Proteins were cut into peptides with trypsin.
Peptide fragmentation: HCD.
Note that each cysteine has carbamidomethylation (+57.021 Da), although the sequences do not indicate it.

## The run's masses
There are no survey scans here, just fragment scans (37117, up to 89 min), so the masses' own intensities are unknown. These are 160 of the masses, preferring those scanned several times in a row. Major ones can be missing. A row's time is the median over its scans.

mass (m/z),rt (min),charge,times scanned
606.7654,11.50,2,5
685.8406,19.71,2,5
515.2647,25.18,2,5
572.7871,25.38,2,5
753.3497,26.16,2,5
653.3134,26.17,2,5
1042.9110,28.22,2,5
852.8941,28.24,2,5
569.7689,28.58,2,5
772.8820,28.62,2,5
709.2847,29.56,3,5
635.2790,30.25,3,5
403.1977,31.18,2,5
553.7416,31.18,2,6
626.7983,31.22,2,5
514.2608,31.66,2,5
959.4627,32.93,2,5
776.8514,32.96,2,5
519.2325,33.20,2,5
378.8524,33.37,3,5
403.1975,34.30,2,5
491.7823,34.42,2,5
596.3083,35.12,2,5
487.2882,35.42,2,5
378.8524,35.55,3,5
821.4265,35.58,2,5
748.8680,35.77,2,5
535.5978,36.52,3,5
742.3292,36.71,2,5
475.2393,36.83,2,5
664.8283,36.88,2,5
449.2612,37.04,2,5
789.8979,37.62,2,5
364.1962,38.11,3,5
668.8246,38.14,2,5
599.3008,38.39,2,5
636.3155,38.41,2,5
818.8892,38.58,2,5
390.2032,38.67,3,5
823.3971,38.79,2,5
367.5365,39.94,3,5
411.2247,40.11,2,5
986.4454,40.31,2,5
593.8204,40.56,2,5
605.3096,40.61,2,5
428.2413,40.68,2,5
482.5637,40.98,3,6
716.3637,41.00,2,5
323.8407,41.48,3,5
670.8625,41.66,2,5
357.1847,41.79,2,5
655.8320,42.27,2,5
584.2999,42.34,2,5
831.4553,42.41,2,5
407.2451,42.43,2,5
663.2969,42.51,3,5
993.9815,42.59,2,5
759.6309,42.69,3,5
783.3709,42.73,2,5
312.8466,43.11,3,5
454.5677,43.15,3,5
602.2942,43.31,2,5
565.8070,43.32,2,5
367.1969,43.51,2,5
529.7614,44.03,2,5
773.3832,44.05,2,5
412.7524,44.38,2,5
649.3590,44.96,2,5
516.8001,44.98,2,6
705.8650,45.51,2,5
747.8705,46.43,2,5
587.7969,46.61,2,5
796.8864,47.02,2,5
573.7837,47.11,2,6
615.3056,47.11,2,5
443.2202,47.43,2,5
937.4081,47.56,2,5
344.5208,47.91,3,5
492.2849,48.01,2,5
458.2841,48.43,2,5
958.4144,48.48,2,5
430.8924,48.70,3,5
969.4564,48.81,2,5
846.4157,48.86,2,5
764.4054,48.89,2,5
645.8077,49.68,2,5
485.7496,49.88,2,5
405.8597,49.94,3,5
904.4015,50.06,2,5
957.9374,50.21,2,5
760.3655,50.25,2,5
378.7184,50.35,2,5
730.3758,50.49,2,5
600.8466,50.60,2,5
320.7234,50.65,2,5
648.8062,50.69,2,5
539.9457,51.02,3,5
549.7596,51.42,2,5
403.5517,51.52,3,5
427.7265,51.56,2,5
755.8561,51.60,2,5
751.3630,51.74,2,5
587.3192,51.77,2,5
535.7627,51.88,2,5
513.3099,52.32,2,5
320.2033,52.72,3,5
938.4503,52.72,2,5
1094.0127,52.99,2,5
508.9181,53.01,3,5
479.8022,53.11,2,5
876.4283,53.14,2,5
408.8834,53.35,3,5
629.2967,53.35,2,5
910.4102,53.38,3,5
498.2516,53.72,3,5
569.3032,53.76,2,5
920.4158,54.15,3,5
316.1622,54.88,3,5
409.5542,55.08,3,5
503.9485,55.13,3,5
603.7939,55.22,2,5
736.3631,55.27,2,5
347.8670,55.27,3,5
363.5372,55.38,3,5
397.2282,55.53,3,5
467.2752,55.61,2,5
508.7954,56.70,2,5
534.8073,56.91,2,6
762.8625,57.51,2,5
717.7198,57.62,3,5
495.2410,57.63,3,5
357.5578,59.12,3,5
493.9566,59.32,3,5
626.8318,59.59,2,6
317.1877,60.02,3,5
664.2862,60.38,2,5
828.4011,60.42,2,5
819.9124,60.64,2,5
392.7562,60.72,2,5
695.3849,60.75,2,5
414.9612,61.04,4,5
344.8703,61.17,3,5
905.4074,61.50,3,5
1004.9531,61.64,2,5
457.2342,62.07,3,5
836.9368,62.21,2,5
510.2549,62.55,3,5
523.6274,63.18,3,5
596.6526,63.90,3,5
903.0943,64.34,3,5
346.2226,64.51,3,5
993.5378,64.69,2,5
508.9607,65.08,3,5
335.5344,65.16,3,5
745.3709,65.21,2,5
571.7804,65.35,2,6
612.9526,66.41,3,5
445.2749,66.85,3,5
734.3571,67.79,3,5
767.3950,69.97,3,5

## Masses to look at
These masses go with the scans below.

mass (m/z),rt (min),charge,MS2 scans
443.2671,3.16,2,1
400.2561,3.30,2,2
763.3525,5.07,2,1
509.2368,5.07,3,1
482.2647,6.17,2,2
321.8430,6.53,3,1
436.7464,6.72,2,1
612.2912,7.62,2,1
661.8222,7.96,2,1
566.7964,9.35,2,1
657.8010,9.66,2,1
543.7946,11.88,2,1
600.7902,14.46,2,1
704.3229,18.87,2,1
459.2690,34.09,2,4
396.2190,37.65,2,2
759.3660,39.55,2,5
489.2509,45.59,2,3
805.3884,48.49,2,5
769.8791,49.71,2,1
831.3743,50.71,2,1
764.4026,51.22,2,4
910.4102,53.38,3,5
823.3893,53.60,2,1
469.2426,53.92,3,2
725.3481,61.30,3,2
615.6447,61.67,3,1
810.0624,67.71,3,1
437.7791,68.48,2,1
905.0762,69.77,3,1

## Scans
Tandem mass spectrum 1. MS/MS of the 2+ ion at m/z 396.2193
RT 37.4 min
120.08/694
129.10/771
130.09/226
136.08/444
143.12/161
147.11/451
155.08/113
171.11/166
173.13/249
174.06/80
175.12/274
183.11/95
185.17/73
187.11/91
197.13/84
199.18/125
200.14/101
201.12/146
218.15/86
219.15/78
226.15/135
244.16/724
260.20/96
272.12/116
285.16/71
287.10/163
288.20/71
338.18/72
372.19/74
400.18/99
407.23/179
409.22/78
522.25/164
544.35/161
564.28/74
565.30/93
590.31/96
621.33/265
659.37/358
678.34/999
Sequence: LGVDYPK (prob. 0.98)
Ions assigned:
- y6, 678.34
- y1-H2O, 129.10
- y2, 244.16
- y1, 147.11
- imm. Y, 136.08
- y5, 621.33
- y1-NH3, 130.09
- y3, 407.23
- b2, 171.11
- y4, 522.25
- a2, 143.12
- y2-H2O, 226.15
- GVD internal, 272.12

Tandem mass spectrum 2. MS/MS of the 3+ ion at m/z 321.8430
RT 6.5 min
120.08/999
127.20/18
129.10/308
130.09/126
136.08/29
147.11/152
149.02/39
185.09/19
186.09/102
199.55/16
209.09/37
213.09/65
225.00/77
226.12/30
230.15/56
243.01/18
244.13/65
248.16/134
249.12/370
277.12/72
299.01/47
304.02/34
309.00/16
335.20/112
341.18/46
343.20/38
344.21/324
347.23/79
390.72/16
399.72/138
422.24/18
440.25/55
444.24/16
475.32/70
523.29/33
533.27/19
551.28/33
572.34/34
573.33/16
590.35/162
Sequence: FEPDKVTK (prob. 0.99)
Ions assigned:
- imm. F, 120.08
- a2, 249.12
- y6^2+, 344.21
- y1-H2O, 129.10
- y5, 590.35
- y1, 147.11
- y7-H2O^2+, 399.72
- y2, 248.16
- y1-NH3, 130.09
- y6-H2O^2+, 335.20
- y3, 347.23
- b2, 277.12
- y4, 475.32
- DK internal, 244.13
- PD internal, 213.09
- y2-H2O, 230.15
- PDKV internal, 440.25
- PDK internal, 341.18
- DKV internal, 343.20
- y5-H2O, 572.34
- PD-CO internal, 185.09
- DKVT internal, 444.24

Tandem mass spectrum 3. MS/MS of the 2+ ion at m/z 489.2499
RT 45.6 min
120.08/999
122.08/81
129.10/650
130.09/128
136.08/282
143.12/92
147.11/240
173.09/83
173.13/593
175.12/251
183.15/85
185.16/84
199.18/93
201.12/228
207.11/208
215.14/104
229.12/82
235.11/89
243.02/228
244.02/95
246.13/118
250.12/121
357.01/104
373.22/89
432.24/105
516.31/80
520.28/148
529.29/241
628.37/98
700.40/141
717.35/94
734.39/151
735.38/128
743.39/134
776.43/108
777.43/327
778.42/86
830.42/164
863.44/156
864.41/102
Sequence: unassigned

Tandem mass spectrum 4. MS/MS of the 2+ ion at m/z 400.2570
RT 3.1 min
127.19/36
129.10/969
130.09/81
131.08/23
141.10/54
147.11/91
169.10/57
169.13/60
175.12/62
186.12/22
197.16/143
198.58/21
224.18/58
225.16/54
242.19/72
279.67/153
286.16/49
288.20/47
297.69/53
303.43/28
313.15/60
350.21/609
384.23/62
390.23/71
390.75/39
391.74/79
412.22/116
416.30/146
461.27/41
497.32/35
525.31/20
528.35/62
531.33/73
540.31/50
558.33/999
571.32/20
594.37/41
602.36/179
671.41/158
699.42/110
Sequence: KLPASGVK (prob. 0.99)
Ions assigned:
- y6, 558.33
- y1-H2O, 129.10
- y7, 671.41
- y6^2+, 279.67
- PASGV internal, 412.22
- y1, 147.11
- y1-NH3, 130.09
- precursor-NH3^2+, 391.74
- b2, 242.19
- y4, 390.23
- PASG internal, 313.15
- b2-H2O, 224.18
- b2-NH3, 225.16
- y6-H2O, 540.31
- y5, 461.27

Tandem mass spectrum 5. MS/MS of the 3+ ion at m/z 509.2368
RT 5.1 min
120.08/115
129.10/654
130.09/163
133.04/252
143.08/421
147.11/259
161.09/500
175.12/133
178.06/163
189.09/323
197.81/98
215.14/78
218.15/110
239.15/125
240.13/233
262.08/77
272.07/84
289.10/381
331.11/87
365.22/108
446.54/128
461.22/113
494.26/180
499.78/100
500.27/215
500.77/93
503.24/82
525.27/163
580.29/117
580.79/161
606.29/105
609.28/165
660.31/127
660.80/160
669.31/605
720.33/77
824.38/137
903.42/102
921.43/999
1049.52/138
Sequence: STCQKPSQDEFAK (prob. 0.99)
Ions assigned:
- y8, 921.43
- y1-H2O, 129.10
- y11^2+, 669.31
- a2, 161.09
- CQ internal, 289.10
- b2, 189.09
- y1, 147.11
- imm. C(cam), 133.04
- y4, 494.26
- y5, 609.28
- y1-NH3, 130.09
- y9^2+, 525.27
- y10-NH3^2+, 580.79
- y11-NH3^2+, 660.80
- y9, 1049.52
- y7, 824.38
- y11^3+, 446.54
- y11-H2O^2+, 660.31
- y10-H2O^2+, 580.29
- imm. F, 120.08
- y8^2+, 461.22
- y2, 218.15
- y3, 365.22
- y8-H2O, 903.42
- b3-H2O, 331.11
- precursor-H2O^3+, 503.24
- TC internal, 262.08

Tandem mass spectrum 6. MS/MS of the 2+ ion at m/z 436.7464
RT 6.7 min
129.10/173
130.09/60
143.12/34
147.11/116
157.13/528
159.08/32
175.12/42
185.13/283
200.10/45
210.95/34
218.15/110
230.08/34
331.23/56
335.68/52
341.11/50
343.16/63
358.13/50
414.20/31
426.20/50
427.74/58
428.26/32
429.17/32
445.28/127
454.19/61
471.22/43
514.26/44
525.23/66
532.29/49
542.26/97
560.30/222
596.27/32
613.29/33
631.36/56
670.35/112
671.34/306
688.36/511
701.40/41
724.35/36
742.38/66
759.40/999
Sequence: IAQDNLAK (prob. 0.99)
Ions assigned:
- y7, 759.40
- a2, 157.13
- y6, 688.36
- y6-NH3, 671.34
- b2, 185.13
- y5, 560.30
- y1-H2O, 129.10
- y4, 445.28
- y1, 147.11
- y6-H2O, 670.35
- y2, 218.15
- b5, 542.26
- y7-NH3, 742.38
- b5-NH3, 525.23
- DNL internal, 343.16
- y1-NH3, 130.09
- precursor-H2O^2+, 427.74
- y3, 331.23
- y6-H2O^2+, 335.68
- QDN internal, 358.13
- AQ internal, 200.10
- a5, 514.26
- QDNL internal, 471.22
- DN internal, 230.08
- AQDN internal, 429.17
- y4-NH3, 428.26
- DNLA internal, 414.20

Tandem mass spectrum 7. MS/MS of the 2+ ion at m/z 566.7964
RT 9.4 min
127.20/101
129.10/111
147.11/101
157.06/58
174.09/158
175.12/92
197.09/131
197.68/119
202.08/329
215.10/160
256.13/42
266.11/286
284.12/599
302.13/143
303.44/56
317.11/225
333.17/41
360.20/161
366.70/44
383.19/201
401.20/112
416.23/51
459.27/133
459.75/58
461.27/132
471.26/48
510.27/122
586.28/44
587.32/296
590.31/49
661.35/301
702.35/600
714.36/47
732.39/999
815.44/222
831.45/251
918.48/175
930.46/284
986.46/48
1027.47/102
Sequence: [Acetyl]-ATSVAAEKADK (prob. 0.99)
Ions assigned:
- y7, 732.39
- b3-H2O, 284.12
- y6, 661.35
- y8, 831.45
- b4-H2O, 383.19
- y9, 918.48
- b2, 215.10
- b3, 302.13
- y4, 461.27
- b2-H2O, 197.09
- y10^2+, 510.27
- b4, 401.20
- y1-H2O, 129.10
- y1, 147.11
- y9^2+, 459.75
- y8^2+, 416.23
- y5, 590.31
- y7^2+, 366.70
- y3, 333.17

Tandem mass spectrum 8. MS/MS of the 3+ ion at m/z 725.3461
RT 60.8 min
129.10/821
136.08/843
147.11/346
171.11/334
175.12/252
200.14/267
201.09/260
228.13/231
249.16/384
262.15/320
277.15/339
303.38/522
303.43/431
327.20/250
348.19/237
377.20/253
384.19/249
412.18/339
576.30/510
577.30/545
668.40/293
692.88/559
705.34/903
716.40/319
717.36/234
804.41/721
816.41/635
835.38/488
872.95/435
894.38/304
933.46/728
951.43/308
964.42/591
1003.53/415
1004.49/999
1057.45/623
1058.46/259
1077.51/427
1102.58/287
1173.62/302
Sequence: SKETAM[Oxidation]TEYIAEVEAQTEK (prob. 0.99)
Ions assigned:
- y9, 1004.49
- y6, 705.34
- imm. Y, 136.08
- y1-H2O, 129.10
- y8, 933.46
- y7, 804.41
- b9, 1057.45
- y5, 576.30
- b15^2+, 835.38
- y1, 147.11
- b8, 894.38
- y3, 377.20
- YIA internal, 348.19

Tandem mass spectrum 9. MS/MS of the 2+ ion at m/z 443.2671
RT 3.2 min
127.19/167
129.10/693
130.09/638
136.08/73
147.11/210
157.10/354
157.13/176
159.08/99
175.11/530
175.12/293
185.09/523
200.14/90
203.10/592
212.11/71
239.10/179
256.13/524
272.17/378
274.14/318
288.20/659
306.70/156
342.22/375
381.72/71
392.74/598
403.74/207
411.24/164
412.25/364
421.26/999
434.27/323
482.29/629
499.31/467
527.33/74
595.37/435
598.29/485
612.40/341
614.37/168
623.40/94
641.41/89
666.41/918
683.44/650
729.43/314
Sequence: TTAIARPR (prob. 0.98)
Ions assigned:
- y6-NH3, 666.41
- y6, 683.44
- y4-NH3, 482.29
- y7^2+, 392.74
- b2, 203.10
- a2, 175.11
- b3-H2O, 256.13
- b2-H2O, 185.09
- y4, 499.31
- y5-NH3, 595.37
- y2, 272.17
- y6^2+, 342.22
- y5, 612.40
- precursor-H2O^2+, 434.27
- b3, 274.14
- y1, 175.12
- b6, 614.37
- y3-NH3, 411.24
- y5^2+, 306.70

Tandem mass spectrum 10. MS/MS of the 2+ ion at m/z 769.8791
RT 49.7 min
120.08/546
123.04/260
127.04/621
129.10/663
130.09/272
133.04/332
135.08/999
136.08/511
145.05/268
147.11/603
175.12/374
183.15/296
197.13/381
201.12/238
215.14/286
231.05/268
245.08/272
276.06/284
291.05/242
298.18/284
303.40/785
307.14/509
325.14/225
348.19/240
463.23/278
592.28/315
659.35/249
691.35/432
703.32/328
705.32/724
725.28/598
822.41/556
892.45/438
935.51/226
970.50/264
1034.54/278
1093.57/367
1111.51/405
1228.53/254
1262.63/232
Sequence: AADSTGTLYAGLADGR (prob. 0.85)
Ions assigned:
- y8, 822.41
- imm. Y, 136.08
- y1, 175.12
- y11, 1093.57
- y7, 659.35
- y9, 935.51

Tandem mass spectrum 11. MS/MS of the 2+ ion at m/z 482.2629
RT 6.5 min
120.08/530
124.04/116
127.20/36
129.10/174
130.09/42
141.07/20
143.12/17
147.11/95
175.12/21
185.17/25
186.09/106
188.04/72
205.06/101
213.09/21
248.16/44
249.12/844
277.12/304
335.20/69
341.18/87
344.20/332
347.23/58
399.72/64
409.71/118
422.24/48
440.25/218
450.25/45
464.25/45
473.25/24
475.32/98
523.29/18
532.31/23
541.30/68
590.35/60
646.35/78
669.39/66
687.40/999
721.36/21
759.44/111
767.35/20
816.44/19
Same neutral mass as scan 2, at another charge and at about the same time. Recurring here: that scan's b2, y1, y2, y3, y4, y5 and y6^2+.
Sequence: FEPDKVTK (prob. 0.99)
Ions assigned:
- y6, 687.40
- a2, 249.12
- imm. F, 120.08
- y6^2+, 344.20
- b2, 277.12
- PDKV internal, 440.25
- y1-H2O, 129.10
- y4, 475.32
- y1, 147.11
- PDK internal, 341.18
- y6-H2O^2+, 335.20
- PDKVT internal, 541.30
- y6-H2O, 669.39
- y7-H2O^2+, 399.72
- y5, 590.35
- y3, 347.23
- y2, 248.16
- y1-NH3, 130.09
- precursor-H2O^2+, 473.25
- PD internal, 213.09
- y7, 816.44

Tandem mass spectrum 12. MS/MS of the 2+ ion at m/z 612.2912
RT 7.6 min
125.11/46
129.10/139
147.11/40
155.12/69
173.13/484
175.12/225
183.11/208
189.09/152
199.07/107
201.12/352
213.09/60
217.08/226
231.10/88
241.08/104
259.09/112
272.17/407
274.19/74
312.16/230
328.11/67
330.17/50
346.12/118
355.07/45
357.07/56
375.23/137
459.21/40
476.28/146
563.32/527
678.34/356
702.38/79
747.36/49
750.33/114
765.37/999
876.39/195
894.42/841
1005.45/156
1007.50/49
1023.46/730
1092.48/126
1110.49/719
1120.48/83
Sequence: LSEESDSTTVR (prob. 0.99)
Ions assigned:
- y7, 765.37
- y8, 894.42
- y9, 1023.46
- y10, 1110.49
- y5, 563.32
- a2, 173.13
- y6, 678.34
- b2, 201.12
- b3-H2O, 312.16
- SE internal, 217.08
- y1, 175.12
- b2-H2O, 183.11
- y9-H2O, 1005.45
- ST internal, 189.09
- y4, 476.28
- y3, 375.23
- y10-H2O, 1092.48
- SEE internal, 346.12
- EE internal, 259.09
- SE-H2O internal, 199.07
- EE-H2O internal, 241.08
- EE-CO internal, 231.10
- y2, 274.19
- SEE-H2O internal, 328.11
- b3, 330.17
- y7-H2O, 747.36
- b4, 459.21

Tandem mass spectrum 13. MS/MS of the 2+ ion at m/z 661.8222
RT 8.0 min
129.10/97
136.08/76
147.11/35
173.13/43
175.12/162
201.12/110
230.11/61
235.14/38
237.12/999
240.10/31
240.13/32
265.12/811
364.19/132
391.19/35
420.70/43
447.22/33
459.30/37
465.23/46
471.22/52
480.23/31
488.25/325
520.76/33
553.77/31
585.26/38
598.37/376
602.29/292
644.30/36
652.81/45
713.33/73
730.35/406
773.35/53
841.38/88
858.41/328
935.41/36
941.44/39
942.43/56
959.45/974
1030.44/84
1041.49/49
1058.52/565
Sequence: TYVTQQNPSER (prob. 0.99)
Ions assigned:
- a2, 237.12
- y8, 959.45
- b2, 265.12
- y9, 1058.52
- y6, 730.35
- y7, 858.41
- y4, 488.25
- y5, 602.29
- y1, 175.12
- b3, 364.19
- VT internal, 201.12
- y7-NH3, 841.38
- imm. Y, 136.08
- y6-NH3, 713.33
- TQ internal, 230.11
- y8-NH3, 942.43
- y4-NH3, 471.22
- y9-NH3, 1041.49
- b4, 465.23
- precursor-H2O^2+, 652.81
- VT-CO internal, 173.13
- y7-H2O^2+, 420.70
- y8-H2O, 941.44
- y5-NH3, 585.26
- y3, 391.19
- y9-H2O^2+, 520.76
- b4-H2O, 447.22
- y8^2+, 480.23

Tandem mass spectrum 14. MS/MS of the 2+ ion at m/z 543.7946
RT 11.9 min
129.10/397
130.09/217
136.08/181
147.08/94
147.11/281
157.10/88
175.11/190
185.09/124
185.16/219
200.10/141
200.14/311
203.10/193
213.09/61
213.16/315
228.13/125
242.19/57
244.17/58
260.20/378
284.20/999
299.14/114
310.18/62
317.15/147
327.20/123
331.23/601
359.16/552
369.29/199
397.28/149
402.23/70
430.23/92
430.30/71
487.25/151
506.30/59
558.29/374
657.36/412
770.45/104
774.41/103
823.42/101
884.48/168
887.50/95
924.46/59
Sequence: TTNLVAKPDQ (prob. 0.99)
Ions assigned:
- LVA internal, 284.20
- y3, 359.16
- y6, 657.36
- y5, 558.29
- b2, 203.10
- a2, 175.11
- y8, 884.48
- y4, 487.25
- b3, 317.15
- b2-H2O, 185.09
- NLV internal, 327.20
- b3-H2O, 299.14
- y7, 770.45
- y1, 147.08
- b4, 430.23
- a4, 402.23

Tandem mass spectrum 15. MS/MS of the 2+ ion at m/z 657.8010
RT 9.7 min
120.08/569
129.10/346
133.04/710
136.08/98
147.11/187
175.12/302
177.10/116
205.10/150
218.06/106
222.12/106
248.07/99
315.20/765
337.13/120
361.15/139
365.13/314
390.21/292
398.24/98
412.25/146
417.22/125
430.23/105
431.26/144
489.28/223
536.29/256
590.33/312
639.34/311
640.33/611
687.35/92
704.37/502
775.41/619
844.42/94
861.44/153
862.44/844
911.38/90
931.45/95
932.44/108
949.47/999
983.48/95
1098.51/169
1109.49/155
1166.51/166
Sequence: FGCSSANTVNTR selected as M+1 (prob. 0.99)
Ions assigned:
- y9, 949.47
- y8, 862.44
- imm. C(cam), 133.04
- y7, 775.41
- imm. F, 120.08
- y6, 704.37
- b3, 365.13
- y5, 590.33
- y1, 175.12
- y3, 390.21
- y4, 489.28
- y11, 1166.51
- y10, 1109.49
- b2, 205.10
- a3, 337.13
- a2, 177.10
- y9-NH3, 932.44
- GC internal, 218.06
- CS internal, 248.07
- y9-H2O, 931.45
- y6-NH3, 687.35

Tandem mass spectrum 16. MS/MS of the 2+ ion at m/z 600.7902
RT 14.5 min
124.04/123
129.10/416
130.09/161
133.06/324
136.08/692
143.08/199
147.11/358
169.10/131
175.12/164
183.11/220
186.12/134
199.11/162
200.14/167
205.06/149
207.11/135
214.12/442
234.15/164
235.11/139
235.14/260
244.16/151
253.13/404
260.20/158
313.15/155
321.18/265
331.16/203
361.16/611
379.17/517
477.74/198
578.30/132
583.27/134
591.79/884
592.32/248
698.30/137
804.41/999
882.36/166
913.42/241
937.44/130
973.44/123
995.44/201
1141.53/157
Sequence: ESEYIQGM[Oxidation]VK selected as M+1 (prob. 0.40) / GTDHRQASNSK (prob. 0.15)
Different peptides fit this precursor.
Ions assigned, assuming the first:
- imm. Y, 136.08
- y1-H2O, 129.10
- y1, 147.11
- y1-NH3, 130.09
- y5, 578.30

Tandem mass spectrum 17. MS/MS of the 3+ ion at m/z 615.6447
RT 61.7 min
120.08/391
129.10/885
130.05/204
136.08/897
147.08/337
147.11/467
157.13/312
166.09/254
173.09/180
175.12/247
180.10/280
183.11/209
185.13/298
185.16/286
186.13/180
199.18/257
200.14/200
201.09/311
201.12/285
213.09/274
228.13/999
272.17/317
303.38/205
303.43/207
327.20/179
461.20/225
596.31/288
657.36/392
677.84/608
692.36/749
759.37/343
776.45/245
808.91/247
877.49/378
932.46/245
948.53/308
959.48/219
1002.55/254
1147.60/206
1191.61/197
Sequence: IDVYYNEATGGKYVPR (prob. 0.99)
Ions assigned:
- imm. Y, 136.08
- y12^2+, 677.84
- y8, 877.49
- y13^2+, 759.37
- y2, 272.17
- y9, 948.53
- y11^2+, 596.31
- a2, 201.12
- y14^2+, 808.91
- y1, 175.12
- y7, 776.45
- y11, 1191.61
- y3^2+, 186.13

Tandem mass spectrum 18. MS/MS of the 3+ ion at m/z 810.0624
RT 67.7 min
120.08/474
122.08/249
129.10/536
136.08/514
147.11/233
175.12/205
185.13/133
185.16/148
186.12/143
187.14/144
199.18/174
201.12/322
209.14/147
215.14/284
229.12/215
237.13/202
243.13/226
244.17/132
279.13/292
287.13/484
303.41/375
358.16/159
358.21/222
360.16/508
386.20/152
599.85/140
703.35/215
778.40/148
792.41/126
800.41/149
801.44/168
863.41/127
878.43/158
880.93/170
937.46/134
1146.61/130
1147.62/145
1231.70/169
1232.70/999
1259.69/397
Sequence: DIYYITGESKDQVAHSAFVER (prob. 0.60)
Ions assigned:
- imm. Y, 136.08
- y2-NH3, 287.13
- imm. F, 120.08
- a2, 201.12
- b2, 229.12
- y1, 175.12
- y16^2+, 880.93
- y3-NH3, 386.20
- y17^2+, 937.46

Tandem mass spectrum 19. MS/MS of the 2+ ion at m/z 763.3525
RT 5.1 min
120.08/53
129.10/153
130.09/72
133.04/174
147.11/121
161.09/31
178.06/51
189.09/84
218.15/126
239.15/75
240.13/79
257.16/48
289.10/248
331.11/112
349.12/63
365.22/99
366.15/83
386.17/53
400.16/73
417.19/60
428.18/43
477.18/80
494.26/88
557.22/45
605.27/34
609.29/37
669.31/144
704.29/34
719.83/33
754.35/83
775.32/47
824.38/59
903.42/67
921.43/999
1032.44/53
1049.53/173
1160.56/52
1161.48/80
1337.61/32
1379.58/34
The same neutral mass as scan 5, in a different charge state and at about the same time. The peaks in common include that scan's y2, y3, y4, y5, y7, y8, y9 and y11^2+.
Sequence: STCQKPSQDEFAK (prob. 0.99)
Ions assigned:
- y8, 921.43
- CQ internal, 289.10
- imm. C(cam), 133.04
- y9, 1049.53
- y1-H2O, 129.10
- y11^2+, 669.31
- y2, 218.15
- y1, 147.11
- b3-H2O, 331.11
- y3, 365.22
- y4, 494.26
- b2, 189.09
- precursor-H2O^2+, 754.35
- b4, 477.18
- b10, 1161.48
- y1-NH3, 130.09
- y8-H2O, 903.42
- b3, 349.12
- CQK internal, 417.19
- y7, 824.38
- imm. F, 120.08
- b9, 1032.44
- y10-NH3, 1160.56
- QK internal, 257.16
- PSQD internal, 428.18
- y5, 609.29
- b12, 1379.58
- b5, 605.27
- PSQDEF internal, 704.29
- y12^2+, 719.83
- y11, 1337.61
- a2, 161.09

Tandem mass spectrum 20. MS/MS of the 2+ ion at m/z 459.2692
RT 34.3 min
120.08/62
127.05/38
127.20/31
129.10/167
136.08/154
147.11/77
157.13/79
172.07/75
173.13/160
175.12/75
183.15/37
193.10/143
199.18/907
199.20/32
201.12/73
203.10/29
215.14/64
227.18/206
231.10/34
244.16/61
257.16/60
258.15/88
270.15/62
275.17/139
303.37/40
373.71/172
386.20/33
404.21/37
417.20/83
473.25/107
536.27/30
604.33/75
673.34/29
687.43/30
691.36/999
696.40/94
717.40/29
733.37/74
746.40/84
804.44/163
Sequence: IISSLEQK (prob. 0.50) / IISSIEQK (prob. 0.50)
The I/L forms fit the peaks equally well.
Ions assigned, assuming the first:
- y6, 691.36
- a2, 199.18
- b2, 227.18
- y1-H2O, 129.10
- y7, 804.44
- IS-CO internal, 173.13
- y2, 275.17
- y2-NH3, 258.15
- SSLE internal, 417.20
- y1, 147.11
- y5, 604.33
- IS internal, 201.12
- y2-H2O, 257.16
- y3, 404.21
- y3-H2O, 386.20
- y6-H2O, 673.34

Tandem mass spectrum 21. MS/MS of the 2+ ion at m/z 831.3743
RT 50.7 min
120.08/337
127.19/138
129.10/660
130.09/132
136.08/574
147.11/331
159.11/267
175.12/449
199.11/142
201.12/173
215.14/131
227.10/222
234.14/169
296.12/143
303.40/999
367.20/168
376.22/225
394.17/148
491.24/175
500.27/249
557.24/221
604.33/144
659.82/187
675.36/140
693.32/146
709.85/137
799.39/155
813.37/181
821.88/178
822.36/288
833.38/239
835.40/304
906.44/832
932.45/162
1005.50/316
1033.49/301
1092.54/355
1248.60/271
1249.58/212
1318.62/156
Sequence: GGGDGPESVACALDAASK (prob. 0.99)
Ions assigned:
- y9, 906.44
- y1-H2O, 129.10
- y11, 1092.54
- y1, 147.11
- y10, 1005.50
- y8, 835.40
- precursor-H2O^2+, 822.36
- y4, 376.22
- y13^2+, 659.82
- y5, 491.24
- y2, 234.14
- y13, 1318.62
- y6, 604.33
- y7, 675.36
- y1-NH3, 130.09

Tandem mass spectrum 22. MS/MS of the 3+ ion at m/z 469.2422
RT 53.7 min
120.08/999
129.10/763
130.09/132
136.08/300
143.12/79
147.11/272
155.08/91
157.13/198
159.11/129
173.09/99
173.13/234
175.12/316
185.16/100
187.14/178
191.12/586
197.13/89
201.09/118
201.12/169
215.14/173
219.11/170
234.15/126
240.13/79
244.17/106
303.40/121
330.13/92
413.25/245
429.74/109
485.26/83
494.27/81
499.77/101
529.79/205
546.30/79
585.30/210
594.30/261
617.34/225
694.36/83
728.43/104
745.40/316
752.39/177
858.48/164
Sequence: AFEAEIQANKER (prob. 0.99)
Ions assigned:
- imm. F, 120.08
- a2, 191.12
- y6, 745.40
- y1, 175.12
- y10^2+, 594.30
- y5, 617.34
- y10-H2O^2+, 585.30
- y9^2+, 529.79
- b2, 219.11
- y7, 858.48
- EA internal, 201.09
- y7^2+, 429.74
- EA-CO internal, 173.09
- EAE internal, 330.13
- y8-H2O^2+, 485.26
- y8^2+, 494.27
- y4, 546.30

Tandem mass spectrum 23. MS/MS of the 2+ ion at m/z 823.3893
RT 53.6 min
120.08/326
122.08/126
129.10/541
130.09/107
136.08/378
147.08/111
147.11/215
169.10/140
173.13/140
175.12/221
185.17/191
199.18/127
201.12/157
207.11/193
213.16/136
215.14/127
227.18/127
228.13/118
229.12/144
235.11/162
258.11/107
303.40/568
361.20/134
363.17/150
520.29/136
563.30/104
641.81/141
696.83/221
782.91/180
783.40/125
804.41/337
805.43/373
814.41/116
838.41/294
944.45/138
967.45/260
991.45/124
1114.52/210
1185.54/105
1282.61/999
Sequence: YAQPAFEGYESLNR selected as M+1 (prob. 0.99)
Ions assigned:
- y11, 1282.61
- imm. Y, 136.08
- imm. F, 120.08
- y7, 838.41
- y8, 967.45
- y1, 175.12
- y12-H2O^2+, 696.83
- y9, 1114.52
- a2, 207.11
- b2, 235.11
- SL internal, 201.12
- b3, 363.17
- y11^2+, 641.81
- SL-CO internal, 173.13
- PA internal, 169.10
- LN internal, 228.13
- y10, 1185.54

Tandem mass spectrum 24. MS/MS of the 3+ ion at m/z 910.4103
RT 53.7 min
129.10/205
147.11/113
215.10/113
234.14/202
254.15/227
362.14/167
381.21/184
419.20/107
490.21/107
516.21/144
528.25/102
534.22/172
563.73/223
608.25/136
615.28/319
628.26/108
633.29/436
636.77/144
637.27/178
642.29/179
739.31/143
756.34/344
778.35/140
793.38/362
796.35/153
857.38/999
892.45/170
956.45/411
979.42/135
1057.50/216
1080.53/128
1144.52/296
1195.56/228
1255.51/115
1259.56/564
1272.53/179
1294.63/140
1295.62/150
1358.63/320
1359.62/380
Sequence: ATVM[Dioxidation]DVYNSMAGVVDSTVTNNM[Oxidation]FSK (prob. 0.50) / ATVMDVYNSM[Dioxidation]AGVVDSTVTNNM[Oxidation]FSK (prob. 0.35)
The fragments leave the site open.
Ions assigned, assuming the first:
- y7, 857.38
- y11, 1259.56
- y8, 956.45
- y12 M+1, 1359.62
- y15^2+, 793.38
- y6, 756.34
- y12, 1358.63
- y11-CH4SO, 1195.56
- b3-H2O, 254.15
- y9, 1057.50
- y1-H2O, 129.10
- y2, 234.14
- y3, 381.21
- b12, 1272.53
- y5, 642.29
- y8-CH4SO, 892.45
- y12-CH4SO M+1, 1295.62
- y6-NH3, 739.31
- y12-CH4SO, 1294.63
- y10-CH4SO, 1080.53
- b12-NH3, 1255.51
- DV internal, 215.10
- y1, 147.11
- y4, 528.25

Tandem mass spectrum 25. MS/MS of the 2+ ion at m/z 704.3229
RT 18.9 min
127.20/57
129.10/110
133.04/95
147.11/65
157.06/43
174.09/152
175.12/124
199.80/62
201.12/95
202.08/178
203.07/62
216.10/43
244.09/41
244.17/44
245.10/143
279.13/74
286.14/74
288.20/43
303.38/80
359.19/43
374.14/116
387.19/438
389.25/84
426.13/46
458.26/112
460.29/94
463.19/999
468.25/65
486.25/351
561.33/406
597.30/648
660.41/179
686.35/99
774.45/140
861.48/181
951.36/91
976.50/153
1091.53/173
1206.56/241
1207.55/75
Sequence: NSDDDSNVTATLR (prob. 0.99)
Ions assigned:
- y5, 561.33
- y11, 1206.56
- y8, 861.48
- y6, 660.41
- b2, 202.08
- y10, 1091.53
- y9, 976.50
- a2, 174.09
- y7, 774.45
- y1, 175.12
- y4, 460.29
- y3, 389.25
- y2, 288.20

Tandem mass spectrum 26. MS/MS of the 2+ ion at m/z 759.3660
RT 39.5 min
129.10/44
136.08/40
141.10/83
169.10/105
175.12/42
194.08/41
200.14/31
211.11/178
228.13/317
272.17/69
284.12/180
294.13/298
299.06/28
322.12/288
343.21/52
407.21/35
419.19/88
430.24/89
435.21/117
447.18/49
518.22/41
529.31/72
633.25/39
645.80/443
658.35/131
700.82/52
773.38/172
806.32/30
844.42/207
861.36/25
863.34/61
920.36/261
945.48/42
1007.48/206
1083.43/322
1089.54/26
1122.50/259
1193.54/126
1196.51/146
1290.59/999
Sequence: VQPADYADEVSAPR (prob. 0.99)
Ions assigned:
- y12, 1290.59
- y12^2+, 645.80
- b2, 228.13
- y10, 1122.50
- y8, 844.42
- y9, 1007.48
- PAD internal, 284.12
- b2-NH3, 211.11
- y7, 773.38
- y6, 658.35
- y11, 1193.54
- PA internal, 169.10
- y4, 430.24
- PA-CO internal, 141.10
- y5, 529.31
- y2, 272.17
- y3, 343.21
- y13-H2O^2+, 700.82
- PADY internal, 447.18
- y1, 175.12
- PADYA internal, 518.22
- imm. Y, 136.08
- PADYAD internal, 633.25
- a2, 200.14

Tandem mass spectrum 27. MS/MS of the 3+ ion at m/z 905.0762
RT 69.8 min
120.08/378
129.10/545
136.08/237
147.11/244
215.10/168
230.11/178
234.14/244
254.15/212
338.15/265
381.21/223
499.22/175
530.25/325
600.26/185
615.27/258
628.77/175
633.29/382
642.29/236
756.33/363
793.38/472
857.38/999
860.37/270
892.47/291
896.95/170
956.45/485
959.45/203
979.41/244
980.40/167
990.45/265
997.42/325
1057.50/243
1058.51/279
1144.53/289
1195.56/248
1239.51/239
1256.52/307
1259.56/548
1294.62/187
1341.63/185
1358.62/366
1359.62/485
Sequence: ATVM[Oxidation]DVYNSMAGVVDSTVTNNM[Oxidation]FSK (prob. 0.99)
Ions assigned:
- y7, 857.38
- y11, 1259.56
- y1-H2O, 129.10
- y8, 956.45
- y12 M+1, 1359.62
- y15^2+, 793.38
- b6, 633.29
- imm. F, 120.08
- y12, 1358.62
- y6, 756.33
- b9, 997.42
- b12, 1256.52
- y10, 1144.53
- y9 M+1, 1058.51
- b6-H2O, 615.27
- y11-CH4SO, 1195.56
- y2, 234.14
- b9-H2O, 979.41
- y1, 147.11
- y9, 1057.50
- b12-NH3, 1239.51
- imm. Y, 136.08
- y5, 642.29
- y3, 381.21
- b3-H2O, 254.15
- y12-CH4SO, 1294.62
- DV internal, 215.10
- b9-NH3, 980.40

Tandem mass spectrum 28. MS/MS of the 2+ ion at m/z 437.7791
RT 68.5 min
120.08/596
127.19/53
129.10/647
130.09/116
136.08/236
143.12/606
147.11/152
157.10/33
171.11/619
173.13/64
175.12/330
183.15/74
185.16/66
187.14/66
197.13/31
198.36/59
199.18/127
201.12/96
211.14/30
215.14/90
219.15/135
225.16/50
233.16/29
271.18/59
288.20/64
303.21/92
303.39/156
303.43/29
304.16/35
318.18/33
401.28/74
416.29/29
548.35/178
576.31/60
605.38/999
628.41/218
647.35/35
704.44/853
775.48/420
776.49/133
Sequence: VAVGFLLR (prob. 0.99)
Ions assigned:
- y5, 605.38
- y6, 704.44
- VG-CO internal, 129.10
- b2, 171.11
- a2, 143.12
- imm. F, 120.08
- y7, 775.48
- y1, 175.12
- y4, 548.35
- y3, 401.28
- y2, 288.20
- y2-NH3, 271.18
- VGF internal, 304.16
- GFL internal, 318.18
- VG internal, 157.10

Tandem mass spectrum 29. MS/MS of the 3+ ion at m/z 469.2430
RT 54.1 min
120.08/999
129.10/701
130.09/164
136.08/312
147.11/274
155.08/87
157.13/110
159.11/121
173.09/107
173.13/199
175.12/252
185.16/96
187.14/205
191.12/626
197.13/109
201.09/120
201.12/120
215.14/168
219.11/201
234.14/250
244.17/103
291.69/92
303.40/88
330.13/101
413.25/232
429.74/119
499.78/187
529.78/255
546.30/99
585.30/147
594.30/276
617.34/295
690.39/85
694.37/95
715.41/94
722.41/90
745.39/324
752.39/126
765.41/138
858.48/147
The same precursor as scan 22 and at about the same time. Recurring here: that scan's y1, y4, y5, y6, y7, y7^2+, y9^2+ and y10^2+.
Sequence: AFEAEIQANKER (prob. 0.99)
Ions assigned:
- imm. F, 120.08
- a2, 191.12
- y6, 745.39
- y5, 617.34
- y10^2+, 594.30
- y9^2+, 529.78
- y1, 175.12
- b2, 219.11
- y7, 858.48
- y10-H2O^2+, 585.30
- EA internal, 201.09
- y7^2+, 429.74
- EA-CO internal, 173.09
- EAE internal, 330.13
- y4, 546.30

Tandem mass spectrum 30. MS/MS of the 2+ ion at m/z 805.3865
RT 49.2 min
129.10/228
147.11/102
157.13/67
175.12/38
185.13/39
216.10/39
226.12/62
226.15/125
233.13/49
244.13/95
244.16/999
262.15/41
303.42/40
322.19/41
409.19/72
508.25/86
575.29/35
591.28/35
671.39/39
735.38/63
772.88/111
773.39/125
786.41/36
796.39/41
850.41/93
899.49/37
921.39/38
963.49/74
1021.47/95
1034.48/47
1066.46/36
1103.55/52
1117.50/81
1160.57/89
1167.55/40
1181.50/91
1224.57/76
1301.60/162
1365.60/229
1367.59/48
Sequence: IGNTGGM[Oxidation]LDNIVM[Oxidation]SR (prob. 0.99)
Ions assigned:
- precursor-CH4SO^2+, 773.39
- y7, 850.41
- y11-CH4SO, 1160.57
- y4, 508.25
- y11, 1224.57
- y8, 963.49
- y3, 409.19
- y6, 735.38
- y10-CH4SO, 1103.55
- y2, 262.15
- precursor-H2O^2+, 796.39
- y10, 1167.55
- y1, 175.12
- y8-CH4SO, 899.49
- y7-CH4SO, 786.41

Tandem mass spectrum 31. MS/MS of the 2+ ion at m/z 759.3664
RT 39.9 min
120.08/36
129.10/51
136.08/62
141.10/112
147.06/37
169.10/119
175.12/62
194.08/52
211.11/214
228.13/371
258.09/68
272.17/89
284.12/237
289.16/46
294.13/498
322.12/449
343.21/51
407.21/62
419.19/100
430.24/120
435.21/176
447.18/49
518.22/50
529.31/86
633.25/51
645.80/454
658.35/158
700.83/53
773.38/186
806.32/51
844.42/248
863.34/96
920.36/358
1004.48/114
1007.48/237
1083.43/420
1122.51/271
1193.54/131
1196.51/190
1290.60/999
Same precursor as scan 26 and at about the same time. Shared peaks include that scan's y6, y7, y8, y9, y10, y11, y12 and y12^2+.
Sequence: VQPADYADEVSAPR (prob. 0.99)
Ions assigned:
- y12, 1290.60
- y12^2+, 645.80
- b2, 228.13
- y10, 1122.51
- y8, 844.42
- PAD internal, 284.12
- y9, 1007.48
- b2-NH3, 211.11
- y7, 773.38
- y6, 658.35
- y11, 1193.54
- y4, 430.24
- PA internal, 169.10
- PA-CO internal, 141.10
- y2, 272.17
- y5, 529.31
- y1, 175.12
- imm. Y, 136.08
- y13-H2O^2+, 700.83
- PADYAD internal, 633.25
- y3, 343.21
- PADYA internal, 518.22

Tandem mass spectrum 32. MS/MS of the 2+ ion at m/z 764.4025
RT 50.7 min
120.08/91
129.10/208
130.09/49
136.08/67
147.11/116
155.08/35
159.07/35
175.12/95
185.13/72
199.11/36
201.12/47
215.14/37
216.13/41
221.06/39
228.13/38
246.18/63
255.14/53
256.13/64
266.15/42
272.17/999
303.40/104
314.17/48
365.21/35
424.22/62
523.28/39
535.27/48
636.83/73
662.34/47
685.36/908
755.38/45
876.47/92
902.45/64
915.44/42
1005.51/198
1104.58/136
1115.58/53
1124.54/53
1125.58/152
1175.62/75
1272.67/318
Sequence: TGPPAVELTTADEVK (prob. 0.99)
Ions assigned:
- y13^2+, 685.36
- y12, 1272.67
- y1-H2O, 129.10
- y9, 1005.51
- y10, 1104.58
- y1, 147.11
- y8, 876.47
- y11, 1175.62
- y12^2+, 636.83
- b3, 256.13
- y2, 246.18
- b5, 424.22
- y1-NH3, 130.09
- y6, 662.34
- precursor-H2O^2+, 755.38
- b6, 523.28
- a3, 228.13
- LT internal, 215.14
- GP internal, 155.08
- b2, 159.07

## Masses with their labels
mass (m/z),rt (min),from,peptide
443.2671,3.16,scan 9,TTAIARPR
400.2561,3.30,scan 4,KLPASGVK
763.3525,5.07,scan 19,STCQKPSQDEFAK
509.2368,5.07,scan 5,STCQKPSQDEFAK
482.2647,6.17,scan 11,FEPDKVTK
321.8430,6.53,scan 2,FEPDKVTK
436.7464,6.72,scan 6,IAQDNLAK
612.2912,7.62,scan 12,LSEESDSTTVR
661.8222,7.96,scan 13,TYVTQQNPSER
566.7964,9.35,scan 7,[Acetyl]-ATSVAAEKADK
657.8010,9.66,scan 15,FGCSSANTVNTR selected as M+1
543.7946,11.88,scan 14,TTNLVAKPDQ
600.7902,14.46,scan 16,ESEYIQGM[Oxidation]VK selected as M+1 (only a guess)
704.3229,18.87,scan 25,NSDDDSNVTATLR
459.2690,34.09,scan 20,IISSLEQK (I or L uncertain)
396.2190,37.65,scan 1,LGVDYPK
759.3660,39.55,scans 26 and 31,VQPADYADEVSAPR
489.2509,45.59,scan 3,unknown
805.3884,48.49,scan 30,IGNTGGM[Oxidation]LDNIVM[Oxidation]SR
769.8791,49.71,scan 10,AADSTGTLYAGLADGR
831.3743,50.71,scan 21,GGGDGPESVACALDAASK
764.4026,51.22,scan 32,TGPPAVELTTADEVK
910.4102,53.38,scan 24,ATVM[Dioxidation]DVYNSMAGVVDSTVTNNM[Oxidation]FSK (site uncertain)
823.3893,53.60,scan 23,YAQPAFEGYESLNR selected as M+1
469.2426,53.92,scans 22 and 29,AFEAEIQANKER
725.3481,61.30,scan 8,SKETAM[Oxidation]TEYIAEVEAQTEK
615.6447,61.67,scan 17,IDVYYNEATGGKYVPR
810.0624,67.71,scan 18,DIYYITGESKDQVAHSAFVER (uncertain)
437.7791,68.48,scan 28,VAVGFLLR
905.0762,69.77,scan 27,ATVM[Oxidation]DVYNSMAGVVDSTVTNNM[Oxidation]FSK